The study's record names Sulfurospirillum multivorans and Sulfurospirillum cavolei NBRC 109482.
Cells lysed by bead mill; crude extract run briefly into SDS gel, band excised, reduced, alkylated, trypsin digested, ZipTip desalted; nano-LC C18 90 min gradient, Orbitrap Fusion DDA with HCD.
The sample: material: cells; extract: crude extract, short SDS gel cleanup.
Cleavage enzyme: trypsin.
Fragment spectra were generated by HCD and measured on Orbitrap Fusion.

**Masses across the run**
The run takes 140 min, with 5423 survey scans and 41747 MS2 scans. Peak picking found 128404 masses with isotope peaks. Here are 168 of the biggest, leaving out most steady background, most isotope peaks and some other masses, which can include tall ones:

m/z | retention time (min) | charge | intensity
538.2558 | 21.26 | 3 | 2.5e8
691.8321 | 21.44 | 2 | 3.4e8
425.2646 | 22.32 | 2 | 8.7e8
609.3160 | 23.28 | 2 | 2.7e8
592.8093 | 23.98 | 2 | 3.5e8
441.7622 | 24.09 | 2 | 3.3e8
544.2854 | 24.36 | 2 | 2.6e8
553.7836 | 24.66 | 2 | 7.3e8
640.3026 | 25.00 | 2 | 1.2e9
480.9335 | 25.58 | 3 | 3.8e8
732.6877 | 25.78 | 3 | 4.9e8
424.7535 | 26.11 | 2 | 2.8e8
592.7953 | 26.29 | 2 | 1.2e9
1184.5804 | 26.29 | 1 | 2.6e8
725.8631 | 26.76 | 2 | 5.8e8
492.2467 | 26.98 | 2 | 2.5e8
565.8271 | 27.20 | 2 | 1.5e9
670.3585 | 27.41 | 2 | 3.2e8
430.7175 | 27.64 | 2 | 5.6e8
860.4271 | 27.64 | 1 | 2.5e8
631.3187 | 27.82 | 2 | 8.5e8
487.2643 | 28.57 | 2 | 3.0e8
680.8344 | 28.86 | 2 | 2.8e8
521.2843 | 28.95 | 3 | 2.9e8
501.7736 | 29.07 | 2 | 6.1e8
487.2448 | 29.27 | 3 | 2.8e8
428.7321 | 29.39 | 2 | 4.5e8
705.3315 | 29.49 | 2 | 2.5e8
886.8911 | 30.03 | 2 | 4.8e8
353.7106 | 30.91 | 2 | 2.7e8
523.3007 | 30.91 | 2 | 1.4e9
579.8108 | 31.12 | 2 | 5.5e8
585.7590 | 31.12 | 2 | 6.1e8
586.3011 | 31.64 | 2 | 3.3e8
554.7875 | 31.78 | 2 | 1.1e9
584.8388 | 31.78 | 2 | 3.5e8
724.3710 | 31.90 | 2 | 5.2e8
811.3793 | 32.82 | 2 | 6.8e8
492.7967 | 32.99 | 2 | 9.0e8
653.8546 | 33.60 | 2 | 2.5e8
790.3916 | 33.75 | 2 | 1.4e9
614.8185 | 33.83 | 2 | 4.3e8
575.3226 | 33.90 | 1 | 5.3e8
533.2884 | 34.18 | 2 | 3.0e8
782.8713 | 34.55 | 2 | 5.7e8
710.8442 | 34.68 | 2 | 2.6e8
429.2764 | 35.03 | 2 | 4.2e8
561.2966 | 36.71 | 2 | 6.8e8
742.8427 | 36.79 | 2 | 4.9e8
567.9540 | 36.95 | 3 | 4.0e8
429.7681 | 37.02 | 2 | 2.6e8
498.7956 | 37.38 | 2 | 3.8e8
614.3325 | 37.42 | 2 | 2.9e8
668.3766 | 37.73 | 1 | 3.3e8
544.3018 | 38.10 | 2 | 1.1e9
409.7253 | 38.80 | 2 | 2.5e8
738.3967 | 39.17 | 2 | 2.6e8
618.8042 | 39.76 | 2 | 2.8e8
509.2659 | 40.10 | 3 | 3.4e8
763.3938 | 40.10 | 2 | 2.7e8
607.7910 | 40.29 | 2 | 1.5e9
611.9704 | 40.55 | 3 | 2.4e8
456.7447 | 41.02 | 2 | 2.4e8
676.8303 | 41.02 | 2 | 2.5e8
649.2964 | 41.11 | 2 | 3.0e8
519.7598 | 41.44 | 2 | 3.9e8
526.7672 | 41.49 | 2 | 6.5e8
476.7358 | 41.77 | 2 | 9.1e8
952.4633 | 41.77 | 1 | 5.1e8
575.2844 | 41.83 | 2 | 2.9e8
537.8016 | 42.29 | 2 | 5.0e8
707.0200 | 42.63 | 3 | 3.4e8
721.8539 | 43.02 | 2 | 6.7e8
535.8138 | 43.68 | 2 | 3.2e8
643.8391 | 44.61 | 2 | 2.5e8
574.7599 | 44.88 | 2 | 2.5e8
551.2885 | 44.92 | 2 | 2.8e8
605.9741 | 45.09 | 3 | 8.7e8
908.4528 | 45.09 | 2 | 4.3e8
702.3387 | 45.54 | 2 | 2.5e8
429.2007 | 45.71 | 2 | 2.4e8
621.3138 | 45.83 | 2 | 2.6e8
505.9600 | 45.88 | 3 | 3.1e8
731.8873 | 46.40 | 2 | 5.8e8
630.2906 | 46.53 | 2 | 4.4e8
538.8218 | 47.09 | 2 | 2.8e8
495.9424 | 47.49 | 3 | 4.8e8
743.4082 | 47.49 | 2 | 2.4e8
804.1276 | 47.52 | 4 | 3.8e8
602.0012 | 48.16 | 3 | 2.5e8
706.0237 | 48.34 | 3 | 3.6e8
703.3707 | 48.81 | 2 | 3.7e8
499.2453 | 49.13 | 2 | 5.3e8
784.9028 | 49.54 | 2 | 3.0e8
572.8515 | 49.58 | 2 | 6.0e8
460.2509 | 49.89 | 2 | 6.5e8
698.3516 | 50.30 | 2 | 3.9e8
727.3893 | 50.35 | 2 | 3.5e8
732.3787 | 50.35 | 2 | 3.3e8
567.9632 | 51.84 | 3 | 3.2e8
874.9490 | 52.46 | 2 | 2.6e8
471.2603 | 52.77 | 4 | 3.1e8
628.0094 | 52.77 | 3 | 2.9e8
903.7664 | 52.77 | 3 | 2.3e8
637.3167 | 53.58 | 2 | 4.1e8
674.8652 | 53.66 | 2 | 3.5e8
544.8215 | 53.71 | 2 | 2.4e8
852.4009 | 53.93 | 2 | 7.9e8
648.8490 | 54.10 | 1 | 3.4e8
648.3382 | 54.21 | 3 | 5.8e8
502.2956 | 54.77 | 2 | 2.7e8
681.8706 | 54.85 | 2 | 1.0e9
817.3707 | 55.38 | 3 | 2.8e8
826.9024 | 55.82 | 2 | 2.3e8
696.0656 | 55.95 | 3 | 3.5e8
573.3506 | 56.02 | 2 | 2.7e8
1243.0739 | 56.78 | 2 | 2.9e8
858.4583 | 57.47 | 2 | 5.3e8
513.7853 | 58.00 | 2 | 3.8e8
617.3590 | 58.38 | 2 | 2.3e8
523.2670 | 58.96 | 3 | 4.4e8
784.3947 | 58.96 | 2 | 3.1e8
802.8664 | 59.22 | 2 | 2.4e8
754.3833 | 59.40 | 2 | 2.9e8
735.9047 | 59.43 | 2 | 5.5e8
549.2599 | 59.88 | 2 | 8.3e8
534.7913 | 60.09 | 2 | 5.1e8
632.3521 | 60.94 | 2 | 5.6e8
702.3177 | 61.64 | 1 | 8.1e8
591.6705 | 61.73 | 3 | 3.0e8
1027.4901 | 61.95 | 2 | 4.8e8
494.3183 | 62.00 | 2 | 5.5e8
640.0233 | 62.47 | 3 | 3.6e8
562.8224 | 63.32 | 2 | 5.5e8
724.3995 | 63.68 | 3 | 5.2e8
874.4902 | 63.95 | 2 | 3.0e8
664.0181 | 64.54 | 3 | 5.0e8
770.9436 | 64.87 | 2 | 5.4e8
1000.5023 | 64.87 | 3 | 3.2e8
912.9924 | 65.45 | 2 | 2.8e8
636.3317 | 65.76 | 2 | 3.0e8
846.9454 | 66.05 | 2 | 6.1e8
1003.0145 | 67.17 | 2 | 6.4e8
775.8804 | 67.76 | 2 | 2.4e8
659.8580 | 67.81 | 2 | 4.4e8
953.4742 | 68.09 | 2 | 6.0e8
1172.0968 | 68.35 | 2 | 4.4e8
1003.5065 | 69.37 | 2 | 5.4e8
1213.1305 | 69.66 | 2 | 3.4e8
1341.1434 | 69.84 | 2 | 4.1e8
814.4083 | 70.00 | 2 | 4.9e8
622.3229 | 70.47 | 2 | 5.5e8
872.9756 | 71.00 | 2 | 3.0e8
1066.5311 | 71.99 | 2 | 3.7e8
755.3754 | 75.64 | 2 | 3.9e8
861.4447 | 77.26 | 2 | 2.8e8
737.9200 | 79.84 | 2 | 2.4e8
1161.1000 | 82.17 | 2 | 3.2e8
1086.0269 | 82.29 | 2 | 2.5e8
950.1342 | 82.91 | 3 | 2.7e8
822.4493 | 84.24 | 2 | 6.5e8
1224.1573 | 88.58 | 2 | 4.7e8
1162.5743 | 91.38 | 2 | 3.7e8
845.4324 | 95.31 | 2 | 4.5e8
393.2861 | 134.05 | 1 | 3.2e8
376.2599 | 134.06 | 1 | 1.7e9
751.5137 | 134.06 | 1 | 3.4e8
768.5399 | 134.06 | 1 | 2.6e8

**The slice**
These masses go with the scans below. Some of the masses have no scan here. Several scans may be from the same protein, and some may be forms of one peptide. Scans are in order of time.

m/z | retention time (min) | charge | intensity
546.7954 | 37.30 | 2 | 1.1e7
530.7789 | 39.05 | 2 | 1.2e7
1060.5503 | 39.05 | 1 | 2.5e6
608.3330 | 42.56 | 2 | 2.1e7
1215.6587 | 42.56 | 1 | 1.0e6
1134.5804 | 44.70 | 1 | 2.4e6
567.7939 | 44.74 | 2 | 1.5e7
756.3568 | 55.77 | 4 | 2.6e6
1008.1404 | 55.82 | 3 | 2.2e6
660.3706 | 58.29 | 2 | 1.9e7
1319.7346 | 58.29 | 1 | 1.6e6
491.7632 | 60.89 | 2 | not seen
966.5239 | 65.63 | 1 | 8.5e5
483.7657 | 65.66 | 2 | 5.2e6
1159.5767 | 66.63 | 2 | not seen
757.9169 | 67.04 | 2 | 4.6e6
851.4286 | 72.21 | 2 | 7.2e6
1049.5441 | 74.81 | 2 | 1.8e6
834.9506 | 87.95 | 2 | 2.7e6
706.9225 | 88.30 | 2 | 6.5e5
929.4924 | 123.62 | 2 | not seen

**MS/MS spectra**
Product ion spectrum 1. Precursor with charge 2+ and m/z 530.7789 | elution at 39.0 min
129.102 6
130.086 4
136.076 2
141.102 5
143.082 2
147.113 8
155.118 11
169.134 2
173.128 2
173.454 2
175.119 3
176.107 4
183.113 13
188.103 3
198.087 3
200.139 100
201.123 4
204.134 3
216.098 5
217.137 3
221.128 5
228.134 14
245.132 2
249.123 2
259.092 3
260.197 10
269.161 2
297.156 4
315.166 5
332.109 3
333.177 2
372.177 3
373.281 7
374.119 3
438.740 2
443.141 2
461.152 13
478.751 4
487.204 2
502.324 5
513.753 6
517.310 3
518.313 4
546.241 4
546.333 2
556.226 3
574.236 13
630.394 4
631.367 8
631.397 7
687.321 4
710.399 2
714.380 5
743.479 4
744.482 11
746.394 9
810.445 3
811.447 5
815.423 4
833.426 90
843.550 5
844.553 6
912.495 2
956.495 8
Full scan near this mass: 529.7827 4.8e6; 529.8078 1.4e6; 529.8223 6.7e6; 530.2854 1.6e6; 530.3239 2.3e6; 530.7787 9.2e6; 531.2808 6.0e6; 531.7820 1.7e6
Proposed sequence: NISDEELLK (prob. 99%)
Peak identities:
a2	200.139
y7	833.426
b2	228.134
internal-IS-H2O	183.113
internal-SDEE	461.152
y2	260.197
y6	746.394
y5	631.367
y1	147.113
y3	373.281
y1-H2O	129.102
b3	315.166
y4	502.324
b3-H2O	297.156
internal-IS	201.123
y1-NH3	130.086
internal-SDE	332.109
internal-EE	259.092
internal-EEL	372.177
internal-DEE	374.119
internal-IS-CO	173.128
internal-DEEL	487.204

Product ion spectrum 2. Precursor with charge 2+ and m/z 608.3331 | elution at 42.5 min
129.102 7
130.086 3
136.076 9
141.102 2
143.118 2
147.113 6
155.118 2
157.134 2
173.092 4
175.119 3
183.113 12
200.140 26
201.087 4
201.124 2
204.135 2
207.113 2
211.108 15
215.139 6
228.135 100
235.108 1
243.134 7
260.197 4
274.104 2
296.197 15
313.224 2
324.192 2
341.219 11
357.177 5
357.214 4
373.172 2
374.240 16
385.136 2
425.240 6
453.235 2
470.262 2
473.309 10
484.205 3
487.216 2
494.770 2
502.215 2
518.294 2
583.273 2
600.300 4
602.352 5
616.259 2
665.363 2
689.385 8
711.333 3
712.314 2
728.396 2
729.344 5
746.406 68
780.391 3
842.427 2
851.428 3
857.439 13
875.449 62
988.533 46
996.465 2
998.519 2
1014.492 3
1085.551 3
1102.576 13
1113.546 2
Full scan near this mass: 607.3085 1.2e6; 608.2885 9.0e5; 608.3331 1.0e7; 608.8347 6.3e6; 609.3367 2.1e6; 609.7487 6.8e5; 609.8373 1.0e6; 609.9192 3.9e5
Proposed sequence: INIEGSEVNIK (prob. 99%)
Peak identities:
b2	228.135
y7	746.406
y8	875.449
y9	988.533
a2	200.140
y3	374.240
b2-NH3	211.108
y10	1102.576
y8-H2O	857.439
b3	341.219
y4	473.309
y6	689.385
y1-H2O	129.102
internal-IE	243.134
y1	147.113
internal-IE-CO	215.139
y5	602.352
internal-NIE	357.177
y2	260.197
y3-NH3	357.214
y10-NH3	1085.551
y1-NH3	130.086
b8	842.427
b3-NH3	324.192
b4	470.262
internal-EGS	274.104
y7-H2O	728.396
internal-GSEV	373.172
b4-NH3	453.235
y9++	494.770
a3	313.224

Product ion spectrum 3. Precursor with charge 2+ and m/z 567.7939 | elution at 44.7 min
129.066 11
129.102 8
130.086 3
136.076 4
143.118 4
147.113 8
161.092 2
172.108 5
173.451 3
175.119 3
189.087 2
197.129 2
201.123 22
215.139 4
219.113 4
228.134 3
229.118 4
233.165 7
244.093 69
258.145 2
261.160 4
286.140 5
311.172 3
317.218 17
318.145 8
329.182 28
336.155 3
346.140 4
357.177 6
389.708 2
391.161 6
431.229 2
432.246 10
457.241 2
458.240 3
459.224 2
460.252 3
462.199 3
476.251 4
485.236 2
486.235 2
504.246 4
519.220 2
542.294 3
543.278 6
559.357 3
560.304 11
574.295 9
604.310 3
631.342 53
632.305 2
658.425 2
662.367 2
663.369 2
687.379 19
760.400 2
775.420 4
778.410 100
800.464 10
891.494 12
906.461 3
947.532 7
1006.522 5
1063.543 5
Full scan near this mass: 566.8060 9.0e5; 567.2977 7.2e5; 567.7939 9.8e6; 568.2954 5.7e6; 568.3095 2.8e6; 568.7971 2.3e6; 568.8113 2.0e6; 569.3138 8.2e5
Proposed sequence: AGDIFAQDGLK (prob. 99%)
Peak identities:
y7	778.410
b3	244.093
y6	631.342
a4	329.182
internal-DI-CO	201.123
y3	317.218
y8	891.494
b2	129.066
y5	560.304
y4	432.246
y1-H2O	129.102
y1	147.113
internal-IF-CO	233.165
b4	357.177
y5-NH3	543.278
y9	1006.522
internal-GDI	286.140
y10	1063.543
b5	504.246
a5	476.251
internal-IF	261.160
internal-FA	219.113
internal-DI	229.118
y5-H2O	542.294
y1-NH3	130.086
internal-FAQD	462.199
y7-H2O	760.400
y7++	389.708
b5-H2O	486.235
Likely also present: TSFIINGVER (2+), giving y1 175.119, b2 189.087, b3 336.155, y4 460.252, y5 574.295, y6 687.379, y7 800.464, y8 947.532

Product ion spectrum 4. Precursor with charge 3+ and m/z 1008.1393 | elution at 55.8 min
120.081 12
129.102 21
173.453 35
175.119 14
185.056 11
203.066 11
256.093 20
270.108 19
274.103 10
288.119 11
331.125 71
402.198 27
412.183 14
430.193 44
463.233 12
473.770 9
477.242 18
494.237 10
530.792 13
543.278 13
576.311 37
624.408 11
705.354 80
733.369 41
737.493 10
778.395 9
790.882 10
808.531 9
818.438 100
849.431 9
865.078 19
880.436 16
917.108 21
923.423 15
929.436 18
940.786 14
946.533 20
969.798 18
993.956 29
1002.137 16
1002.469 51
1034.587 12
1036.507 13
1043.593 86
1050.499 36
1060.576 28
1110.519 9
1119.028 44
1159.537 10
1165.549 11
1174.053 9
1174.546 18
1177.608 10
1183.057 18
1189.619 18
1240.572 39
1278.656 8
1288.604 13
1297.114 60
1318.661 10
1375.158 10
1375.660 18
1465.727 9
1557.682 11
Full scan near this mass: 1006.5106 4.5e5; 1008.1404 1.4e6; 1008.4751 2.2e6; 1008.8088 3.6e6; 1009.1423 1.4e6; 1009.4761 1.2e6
Proposed sequence: DSAGVLDQHIENYDFEENKIEVNSTR (prob. 99%)
Peak identities:
y7	818.438
y6	705.354
b4	331.125
y21++	1297.114
p-NH3+++	1002.469
y18++	1119.028
b5	430.193
y12++	733.369
y20++	1240.572
y5	576.311
y17++	1050.499
y16++	993.956
y9	1060.576
a5	402.198
y23+++	917.108
y8	946.533
b3-H2O	256.093
y23++ M+1	1375.660
y25+++	969.798
y19-NH3++	1174.546
y19++	1183.057
y10	1189.619
y4	477.242
y15++	929.436
p-H2O+++	1002.137
b9	923.423
y24+++	940.786
y1	175.119
b5-H2O	412.183
y9++	530.792
b6	543.278
b10	1036.507
y21-NH3++	1288.604
F immonium	120.081
b11	1165.549
b2	203.066
b14	1557.682
b2-H2O	185.056
y13++	790.882
y11	1318.661
b20++	1159.537
b3	274.103
y23++	1375.158
internal-LDQH	494.237
y18-NH3++	1110.519
y12	1465.727
y8++	473.770
y19-H2O++	1174.053

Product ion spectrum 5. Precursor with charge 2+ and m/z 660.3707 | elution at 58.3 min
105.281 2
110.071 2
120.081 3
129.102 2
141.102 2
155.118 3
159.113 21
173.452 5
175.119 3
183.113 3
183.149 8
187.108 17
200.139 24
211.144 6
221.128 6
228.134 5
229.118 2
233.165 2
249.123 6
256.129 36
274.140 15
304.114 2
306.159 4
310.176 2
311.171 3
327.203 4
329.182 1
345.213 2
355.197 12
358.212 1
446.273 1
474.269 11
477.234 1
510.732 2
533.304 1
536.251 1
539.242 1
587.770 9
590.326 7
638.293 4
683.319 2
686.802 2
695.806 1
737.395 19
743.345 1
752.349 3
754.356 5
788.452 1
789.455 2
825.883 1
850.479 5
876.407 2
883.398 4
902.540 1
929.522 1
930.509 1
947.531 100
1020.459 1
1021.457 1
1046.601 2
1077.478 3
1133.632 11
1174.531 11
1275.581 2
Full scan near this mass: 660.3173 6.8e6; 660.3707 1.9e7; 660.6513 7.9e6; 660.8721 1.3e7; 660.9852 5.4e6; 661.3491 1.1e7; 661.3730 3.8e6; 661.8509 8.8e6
Proposed sequence: SVSVPIFGSGITR (prob. 99%)
Peak identities:
y9	947.531
b3-H2O	256.129
a2	159.113
y7	737.395
b2	187.108
b3	274.140
b4-H2O	355.197
y9++	474.269
y11	1133.632
internal-PI-CO	183.149
y6	590.326
internal-PI	211.144
y8	850.479
y1	175.119
F immonium	120.081
y10	1046.601
y5	533.304
y9-H2O	929.522
y9-NH3	930.509
y4	446.273
internal-PIF	358.212

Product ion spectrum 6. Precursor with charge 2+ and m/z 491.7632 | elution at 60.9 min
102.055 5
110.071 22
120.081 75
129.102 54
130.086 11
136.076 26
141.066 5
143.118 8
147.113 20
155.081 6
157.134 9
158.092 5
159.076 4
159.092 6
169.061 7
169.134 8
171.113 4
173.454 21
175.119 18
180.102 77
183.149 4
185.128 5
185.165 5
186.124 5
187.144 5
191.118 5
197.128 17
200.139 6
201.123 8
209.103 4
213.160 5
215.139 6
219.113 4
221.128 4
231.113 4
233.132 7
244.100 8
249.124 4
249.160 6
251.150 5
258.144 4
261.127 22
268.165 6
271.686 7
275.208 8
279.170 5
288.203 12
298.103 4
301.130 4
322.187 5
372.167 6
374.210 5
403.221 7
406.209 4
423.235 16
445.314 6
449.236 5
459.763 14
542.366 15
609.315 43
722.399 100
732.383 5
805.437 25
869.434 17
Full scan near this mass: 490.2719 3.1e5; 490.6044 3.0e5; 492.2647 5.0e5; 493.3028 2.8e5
Proposed sequence: IM(+15.99)LWTFR (prob. 99%)
Peak identities:
y5	722.399
F immonium	120.081
y4	609.315
y6-CH4SO	805.437
b2	261.127
y1	175.119
b2-CH4SO	197.128
y6	869.434
y3	423.235
p-CH4SO++	459.763
a2	233.132
W immonium	159.092
b3	374.210
y2	322.187
y1-NH3	158.092
y3-NH3	406.209

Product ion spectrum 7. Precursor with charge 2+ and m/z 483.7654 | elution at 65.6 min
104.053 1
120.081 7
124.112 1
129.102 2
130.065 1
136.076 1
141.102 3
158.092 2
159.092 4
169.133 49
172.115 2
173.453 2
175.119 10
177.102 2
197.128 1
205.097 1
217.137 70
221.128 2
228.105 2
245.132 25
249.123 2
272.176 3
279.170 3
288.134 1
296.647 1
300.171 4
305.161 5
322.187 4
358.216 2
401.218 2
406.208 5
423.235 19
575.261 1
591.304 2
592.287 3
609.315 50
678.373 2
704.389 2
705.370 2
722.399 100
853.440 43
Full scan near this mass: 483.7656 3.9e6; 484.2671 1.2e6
Against scan 6, the neutral mass is about 16.00 Da lighter. Recurring here: scan 6's y1, y2, y3, y4 and y5. Shifted by that mass: that scan's b2 to 245.132, b3 to 358.216, y6 to 853.440.
Proposed sequence: IMLWTFR (prob. 99%)
Peak identities:
y5	722.399
a2	217.137
y4	609.315
y6	853.440
b2	245.132
y3	423.235
y1	175.119
F immonium	120.081
y3-NH3	406.208
y4++	305.161
W immonium	159.092
internal-LW	300.171
y2	322.187
y4-NH3	592.287
internal-LW-CO	272.176
internal-TF	249.123
y4-H2O	591.304
y5-NH3	705.370
y5-H2O	704.389
internal-TF-CO	221.128
y1-NH3	158.092
internal-LWT	401.218
b3	358.216
M immonium	104.053
y4-NH3++	296.647
internal-WT	288.134

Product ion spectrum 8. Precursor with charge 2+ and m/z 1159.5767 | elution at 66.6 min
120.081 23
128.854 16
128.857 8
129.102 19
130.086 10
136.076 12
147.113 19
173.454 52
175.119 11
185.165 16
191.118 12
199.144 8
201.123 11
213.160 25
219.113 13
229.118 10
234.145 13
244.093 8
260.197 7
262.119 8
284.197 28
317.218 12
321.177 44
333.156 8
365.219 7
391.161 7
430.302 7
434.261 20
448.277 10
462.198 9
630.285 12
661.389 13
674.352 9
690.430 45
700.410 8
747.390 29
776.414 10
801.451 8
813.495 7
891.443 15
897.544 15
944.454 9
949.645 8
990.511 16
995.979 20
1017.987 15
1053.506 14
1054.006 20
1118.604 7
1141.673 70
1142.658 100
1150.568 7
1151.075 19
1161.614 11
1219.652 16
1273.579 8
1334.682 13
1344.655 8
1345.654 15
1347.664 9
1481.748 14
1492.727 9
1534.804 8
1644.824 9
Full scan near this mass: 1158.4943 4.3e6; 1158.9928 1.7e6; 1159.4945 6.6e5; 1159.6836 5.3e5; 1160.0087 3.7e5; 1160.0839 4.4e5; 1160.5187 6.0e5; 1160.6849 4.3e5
Proposed sequence: VIAFNEYFDTKVDDNIISSK (prob. 99%)
Peak identities:
y3	321.177
b3	284.197
b2	213.160
F immonium	120.081
y18++ M+1	1054.006
y4	434.261
y1	147.113
y1-H2O	129.102
p-NH3++	1151.075
y11	1219.652
a2	185.165
y9	990.511
y8	891.443
y17++	1017.987
y13	1481.748
y18++	1053.506
y12	1334.682
y2	234.145
y6	661.389
Y immonium	136.076
y7	776.414
y1-NH3	130.086
y16++	944.454
y14	1644.824
b6	674.352
internal-AFNE	462.198
internal-AFN	333.156
y10	1118.604
internal-FNE	391.161
p-H2O++	1150.568

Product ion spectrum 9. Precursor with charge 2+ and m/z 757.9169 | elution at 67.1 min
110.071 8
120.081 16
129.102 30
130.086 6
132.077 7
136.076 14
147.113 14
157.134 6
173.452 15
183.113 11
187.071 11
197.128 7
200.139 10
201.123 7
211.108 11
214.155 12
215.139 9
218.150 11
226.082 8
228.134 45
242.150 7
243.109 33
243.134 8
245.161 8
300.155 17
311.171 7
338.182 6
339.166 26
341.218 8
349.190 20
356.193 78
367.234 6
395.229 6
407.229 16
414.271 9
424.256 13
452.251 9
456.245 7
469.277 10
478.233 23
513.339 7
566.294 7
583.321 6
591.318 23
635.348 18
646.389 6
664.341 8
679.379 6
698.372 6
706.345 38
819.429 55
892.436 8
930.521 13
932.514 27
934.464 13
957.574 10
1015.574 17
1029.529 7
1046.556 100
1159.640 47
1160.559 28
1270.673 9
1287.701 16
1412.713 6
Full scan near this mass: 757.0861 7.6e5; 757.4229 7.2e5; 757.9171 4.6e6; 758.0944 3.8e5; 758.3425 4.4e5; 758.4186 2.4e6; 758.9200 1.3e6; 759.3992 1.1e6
Proposed sequence: INQINLLDIEMAK (prob. 99%)
Peak identities:
y9	1046.556
b3	356.193
y7	819.429
y10	1159.640
b2	228.134
y6	706.345
internal-NQ	243.109
y1-H2O	129.102
y8	932.514
b3-NH3	339.166
y5	591.318
y4	478.233
y3	349.190
y11-H2O++	635.348
y11	1287.701
y1	147.113
internal-QI-CO	214.155
b2-NH3	211.108
y2	218.150
b4	469.277
a2	200.139
b4-NH3	452.251
internal-IE-CO	215.139
y11-NH3	1270.673
internal-IE	243.134
internal-INL	341.218
internal-NLLD	456.245
b5-NH3	566.294
y9-NH3	1029.529
y2-NH3	201.123
internal-QI	242.150
b5	583.321
b3-H2O	338.182
y1-NH3	130.086
b6-NH3	679.379

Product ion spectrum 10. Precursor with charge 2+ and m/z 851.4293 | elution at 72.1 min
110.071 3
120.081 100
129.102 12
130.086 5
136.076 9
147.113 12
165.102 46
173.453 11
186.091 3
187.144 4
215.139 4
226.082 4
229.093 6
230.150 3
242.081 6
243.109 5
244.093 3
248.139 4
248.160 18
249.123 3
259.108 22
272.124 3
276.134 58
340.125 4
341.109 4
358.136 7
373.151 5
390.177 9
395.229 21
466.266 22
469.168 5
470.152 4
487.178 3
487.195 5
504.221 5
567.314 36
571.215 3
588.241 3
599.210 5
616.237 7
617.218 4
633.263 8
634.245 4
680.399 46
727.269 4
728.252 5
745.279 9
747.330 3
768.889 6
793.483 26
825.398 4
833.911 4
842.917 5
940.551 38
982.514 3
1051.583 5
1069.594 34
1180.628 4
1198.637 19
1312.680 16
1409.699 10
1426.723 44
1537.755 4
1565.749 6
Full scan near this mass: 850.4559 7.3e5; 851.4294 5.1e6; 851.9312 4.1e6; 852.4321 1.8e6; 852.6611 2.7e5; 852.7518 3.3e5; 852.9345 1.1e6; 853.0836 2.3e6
Proposed sequence: FQNNEEFILTAFTK (prob. 99%)
Peak identities:
F immonium	120.081
b2	276.134
y6	680.399
y12	1426.723
y8	940.551
y5	567.314
y9	1069.594
y7	793.483
b2-NH3	259.108
y4	466.266
y3	395.229
y10	1198.637
y2	248.160
y11	1312.680
y1-H2O	129.102
y1	147.113
y12-NH3	1409.699
b3	390.177
b6-NH3	745.279
b5	633.263
internal-NNE	358.136
b5-NH3	616.237
y13-H2O++	768.889
internal-NN	229.093
b3-NH3	373.151
y9-H2O	1051.583
p-NH3++	842.917
y1-NH3	130.086
internal-QN	243.109
b4-NH3	487.195
b4	504.221
a2	248.139
internal-NNE-H2O	340.125
y10-H2O	1180.628
internal-LT	215.139
internal-NE-H2O	226.082
internal-LT-CO	187.144
internal-FT	249.123
y2-H2O	230.150
internal-NNEE	487.178
internal-NE	244.093

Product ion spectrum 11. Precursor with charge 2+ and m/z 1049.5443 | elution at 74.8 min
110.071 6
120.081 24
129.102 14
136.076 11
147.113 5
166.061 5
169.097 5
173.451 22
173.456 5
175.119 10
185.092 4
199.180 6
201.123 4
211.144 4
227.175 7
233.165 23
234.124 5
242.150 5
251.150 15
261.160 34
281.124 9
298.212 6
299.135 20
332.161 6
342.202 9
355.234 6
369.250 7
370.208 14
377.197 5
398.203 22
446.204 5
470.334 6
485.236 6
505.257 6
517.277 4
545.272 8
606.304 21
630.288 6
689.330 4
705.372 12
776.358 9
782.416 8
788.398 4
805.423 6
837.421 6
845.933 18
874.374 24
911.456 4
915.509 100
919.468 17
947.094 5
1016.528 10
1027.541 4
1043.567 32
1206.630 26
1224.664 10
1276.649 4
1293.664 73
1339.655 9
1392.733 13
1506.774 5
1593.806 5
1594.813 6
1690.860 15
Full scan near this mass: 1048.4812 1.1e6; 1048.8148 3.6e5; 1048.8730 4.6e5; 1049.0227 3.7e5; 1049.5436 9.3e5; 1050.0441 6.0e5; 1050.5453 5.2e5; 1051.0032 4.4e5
Proposed sequence: LFFPSNVSYQPIVTQMAR (prob. 99%)
Peak identities:
y8	915.509
y11	1293.664
b2	261.160
y9	1043.567
y10	1206.630
F immonium	120.081
a2	233.165
internal-PSNV	398.203
y5	606.304
internal-PSN	299.135
y15++	845.933
y16++	919.468
y15	1690.860
y12	1392.733
y6	705.372
Y immonium	136.076
y1	175.119
internal-PSN-H2O	281.124
internal-PSNVS	485.236
y4	505.257
internal-FPS	332.161
b7	805.423
y15-NH3++	837.421
y13	1506.774
internal-FPSN	446.204
y3	377.197
internal-PI	211.144
b6-NH3	689.330
internal-VT	201.123
internal-PS	185.092
b7-NH3	788.398

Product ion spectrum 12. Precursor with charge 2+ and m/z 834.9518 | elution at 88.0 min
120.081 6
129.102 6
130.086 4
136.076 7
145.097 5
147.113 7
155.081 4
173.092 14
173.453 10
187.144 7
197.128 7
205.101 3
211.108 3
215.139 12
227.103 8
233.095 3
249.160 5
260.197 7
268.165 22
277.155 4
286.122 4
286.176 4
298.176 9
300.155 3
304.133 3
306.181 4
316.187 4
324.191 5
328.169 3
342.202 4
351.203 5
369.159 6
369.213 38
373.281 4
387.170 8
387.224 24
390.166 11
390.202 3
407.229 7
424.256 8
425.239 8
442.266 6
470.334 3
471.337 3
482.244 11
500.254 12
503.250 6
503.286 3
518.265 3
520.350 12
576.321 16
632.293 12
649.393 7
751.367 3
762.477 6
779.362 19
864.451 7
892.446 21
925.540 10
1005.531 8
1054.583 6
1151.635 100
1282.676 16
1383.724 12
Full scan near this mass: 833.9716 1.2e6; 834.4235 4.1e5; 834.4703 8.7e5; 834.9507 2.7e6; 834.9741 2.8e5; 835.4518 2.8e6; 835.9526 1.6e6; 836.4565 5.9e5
Proposed sequence: ATLTMPEYLEFLIK (prob. 99%)
Peak identities:
y9	1151.635
b4-H2O	369.213
b4	387.224
b3-H2O	268.165
internal-PEYLEF	779.362
y9++	576.321
y10	1282.676
b2	173.092
y4	520.350
internal-TL	215.139
b5-H2O	500.254
internal-PEYLE	632.293
y11	1383.724
internal-PEY	390.166
y7	925.540
internal-TLT-H2O	298.176
internal-PE	227.103
Y immonium	136.076
y1	147.113
internal-TL-H2O	197.128
y5	649.393
internal-TL-CO	187.144
y2	260.197
y1-H2O	129.102
internal-PEYL	503.250
y6	762.477
F immonium	120.081
y8	1054.583
internal-YL-CO	249.160
a2	145.097
b2-H2O	155.081
internal-YL	277.155
internal-TLT	316.187
y3	373.281
b3	286.176
y1-NH3	130.086
internal-LEF	390.202
internal-TM	233.095
internal-LEFL	503.286
internal-TM-CO	205.101
b5	518.265

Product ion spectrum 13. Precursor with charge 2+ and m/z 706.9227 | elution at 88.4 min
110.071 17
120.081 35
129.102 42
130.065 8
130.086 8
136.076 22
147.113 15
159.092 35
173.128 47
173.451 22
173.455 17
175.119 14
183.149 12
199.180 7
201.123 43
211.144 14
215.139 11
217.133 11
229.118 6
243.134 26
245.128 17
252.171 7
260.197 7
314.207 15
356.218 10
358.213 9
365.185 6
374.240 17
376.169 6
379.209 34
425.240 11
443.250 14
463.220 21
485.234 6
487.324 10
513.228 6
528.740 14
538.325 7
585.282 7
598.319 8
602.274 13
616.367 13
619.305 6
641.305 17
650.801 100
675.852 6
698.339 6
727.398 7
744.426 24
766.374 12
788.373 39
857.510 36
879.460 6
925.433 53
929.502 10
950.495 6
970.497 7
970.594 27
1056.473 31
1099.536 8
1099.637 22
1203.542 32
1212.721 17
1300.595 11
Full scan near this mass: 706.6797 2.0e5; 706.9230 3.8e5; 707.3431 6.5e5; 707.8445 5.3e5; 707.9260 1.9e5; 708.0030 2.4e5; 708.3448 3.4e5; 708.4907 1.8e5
Proposed sequence: SILELLQEINIK (prob. 99%)
Peak identities:
a2	173.128
b2	201.123
y1-H2O	129.102
y7	857.510
y8	970.594
y6	744.426
y9	1099.637
y3	374.240
y10	1212.721
b3	314.207
y1	147.113
b4	443.250
y5	616.367
b4-H2O	425.240
internal-ILE	356.218
y4	487.324
y1-NH3	130.086
y6-NH3	727.398
b5-H2O	538.325
y2	260.197
internal-QEIN	485.234

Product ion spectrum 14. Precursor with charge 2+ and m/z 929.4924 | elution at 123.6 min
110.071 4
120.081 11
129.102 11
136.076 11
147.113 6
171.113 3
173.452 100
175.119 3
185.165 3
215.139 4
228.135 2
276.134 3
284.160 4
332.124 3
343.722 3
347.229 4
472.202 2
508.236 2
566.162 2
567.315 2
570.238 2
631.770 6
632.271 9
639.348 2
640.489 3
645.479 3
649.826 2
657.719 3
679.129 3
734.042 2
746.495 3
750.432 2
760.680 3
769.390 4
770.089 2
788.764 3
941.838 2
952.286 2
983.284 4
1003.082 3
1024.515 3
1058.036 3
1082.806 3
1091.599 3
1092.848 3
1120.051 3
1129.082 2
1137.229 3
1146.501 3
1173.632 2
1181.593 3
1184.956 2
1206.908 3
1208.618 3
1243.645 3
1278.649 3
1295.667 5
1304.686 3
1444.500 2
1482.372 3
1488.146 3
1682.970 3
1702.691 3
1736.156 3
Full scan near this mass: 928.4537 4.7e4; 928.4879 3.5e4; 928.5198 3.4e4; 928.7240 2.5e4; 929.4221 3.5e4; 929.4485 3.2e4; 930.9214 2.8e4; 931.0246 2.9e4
Proposed sequence: no reliable match

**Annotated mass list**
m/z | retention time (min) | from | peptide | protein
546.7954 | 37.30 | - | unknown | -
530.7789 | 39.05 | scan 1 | NISDEELLK | Thoeris protein ThsA Macro domain-containing protein (A0AA86AQ87)
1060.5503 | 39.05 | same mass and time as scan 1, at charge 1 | NISDEELLK | Thoeris protein ThsA Macro domain-containing protein (A0AA86AQ87)
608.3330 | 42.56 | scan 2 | INIEGSEVNIK | Thoeris protein ThsA Macro domain-containing protein (A0AA86AQ87)
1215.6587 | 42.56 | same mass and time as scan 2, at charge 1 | INIEGSEVNIK | Thoeris protein ThsA Macro domain-containing protein (A0AA86AQ87)
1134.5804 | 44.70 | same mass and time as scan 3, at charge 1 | AGDIFAQDGLK | Thoeris protein ThsA Macro domain-containing protein (A0AA86AQ87)
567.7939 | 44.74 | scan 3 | AGDIFAQDGLK | Thoeris protein ThsA Macro domain-containing protein (A0AA86AQ87)
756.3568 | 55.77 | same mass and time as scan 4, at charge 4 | DSAGVLDQHIENYDFEENKIEVNSTR | Thoeris protein ThsA Macro domain-containing protein (A0AA86AQ87)
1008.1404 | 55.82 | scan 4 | DSAGVLDQHIENYDFEENKIEVNSTR | Thoeris protein ThsA Macro domain-containing protein (A0AA86AQ87)
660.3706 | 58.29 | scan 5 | SVSVPIFGSGITR | Thoeris protein ThsA Macro domain-containing protein (A0AA86AQ87)
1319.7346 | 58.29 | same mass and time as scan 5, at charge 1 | SVSVPIFGSGITR | Thoeris protein ThsA Macro domain-containing protein (A0AA86AQ87)
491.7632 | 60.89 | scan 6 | IM(+15.99)LWTFR | Thoeris protein ThsA Macro domain-containing protein (A0AA86AQ87)
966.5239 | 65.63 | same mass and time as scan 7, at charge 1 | IMLWTFR | Thoeris protein ThsA Macro domain-containing protein (A0AA86AQ87)
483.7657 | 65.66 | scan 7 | IMLWTFR | Thoeris protein ThsA Macro domain-containing protein (A0AA86AQ87)
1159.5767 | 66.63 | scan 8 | VIAFNEYFDTKVDDNIISSK | Thoeris protein ThsA Macro domain-containing protein (A0AA86AQ87)
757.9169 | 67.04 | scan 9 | INQINLLDIEMAK | Thoeris protein ThsA Macro domain-containing protein (A0AA86AQ87)
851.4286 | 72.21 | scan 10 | FQNNEEFILTAFTK | Thoeris protein ThsA Macro domain-containing protein (A0AA86AQ87)
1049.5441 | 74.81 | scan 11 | LFFPSNVSYQPIVTQMAR | Cell division ATP-binding protein FtsE (A0AA86AJD0)
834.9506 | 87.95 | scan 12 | ATLTMPEYLEFLIK | Thoeris protein ThsA Macro domain-containing protein (A0AA86AQ87)
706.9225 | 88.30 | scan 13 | SILELLQEINIK | Cell division ATP-binding protein FtsE (A0AA86AJD0)
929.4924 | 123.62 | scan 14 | unknown | -

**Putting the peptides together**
- Scans 1, 2, 3, 4, 5, 6, 7, 8, 9, 10 and 12: 10 peptides of Thoeris protein ThsA Macro domain-containing protein (SMUL_2550, A0AA86AQ87). These scans cover residues 73-114, 127-152, 170-183, 190-203, 216-228, 234-249 and 270-282 of its 285 residues.
- Scans 11 and 13: 2 peptides of Cell division ATP-binding protein FtsE (SMUL_0490, A0AA86AJD0). These scans cover residues 174-185 and 251-268 of its 319 residues.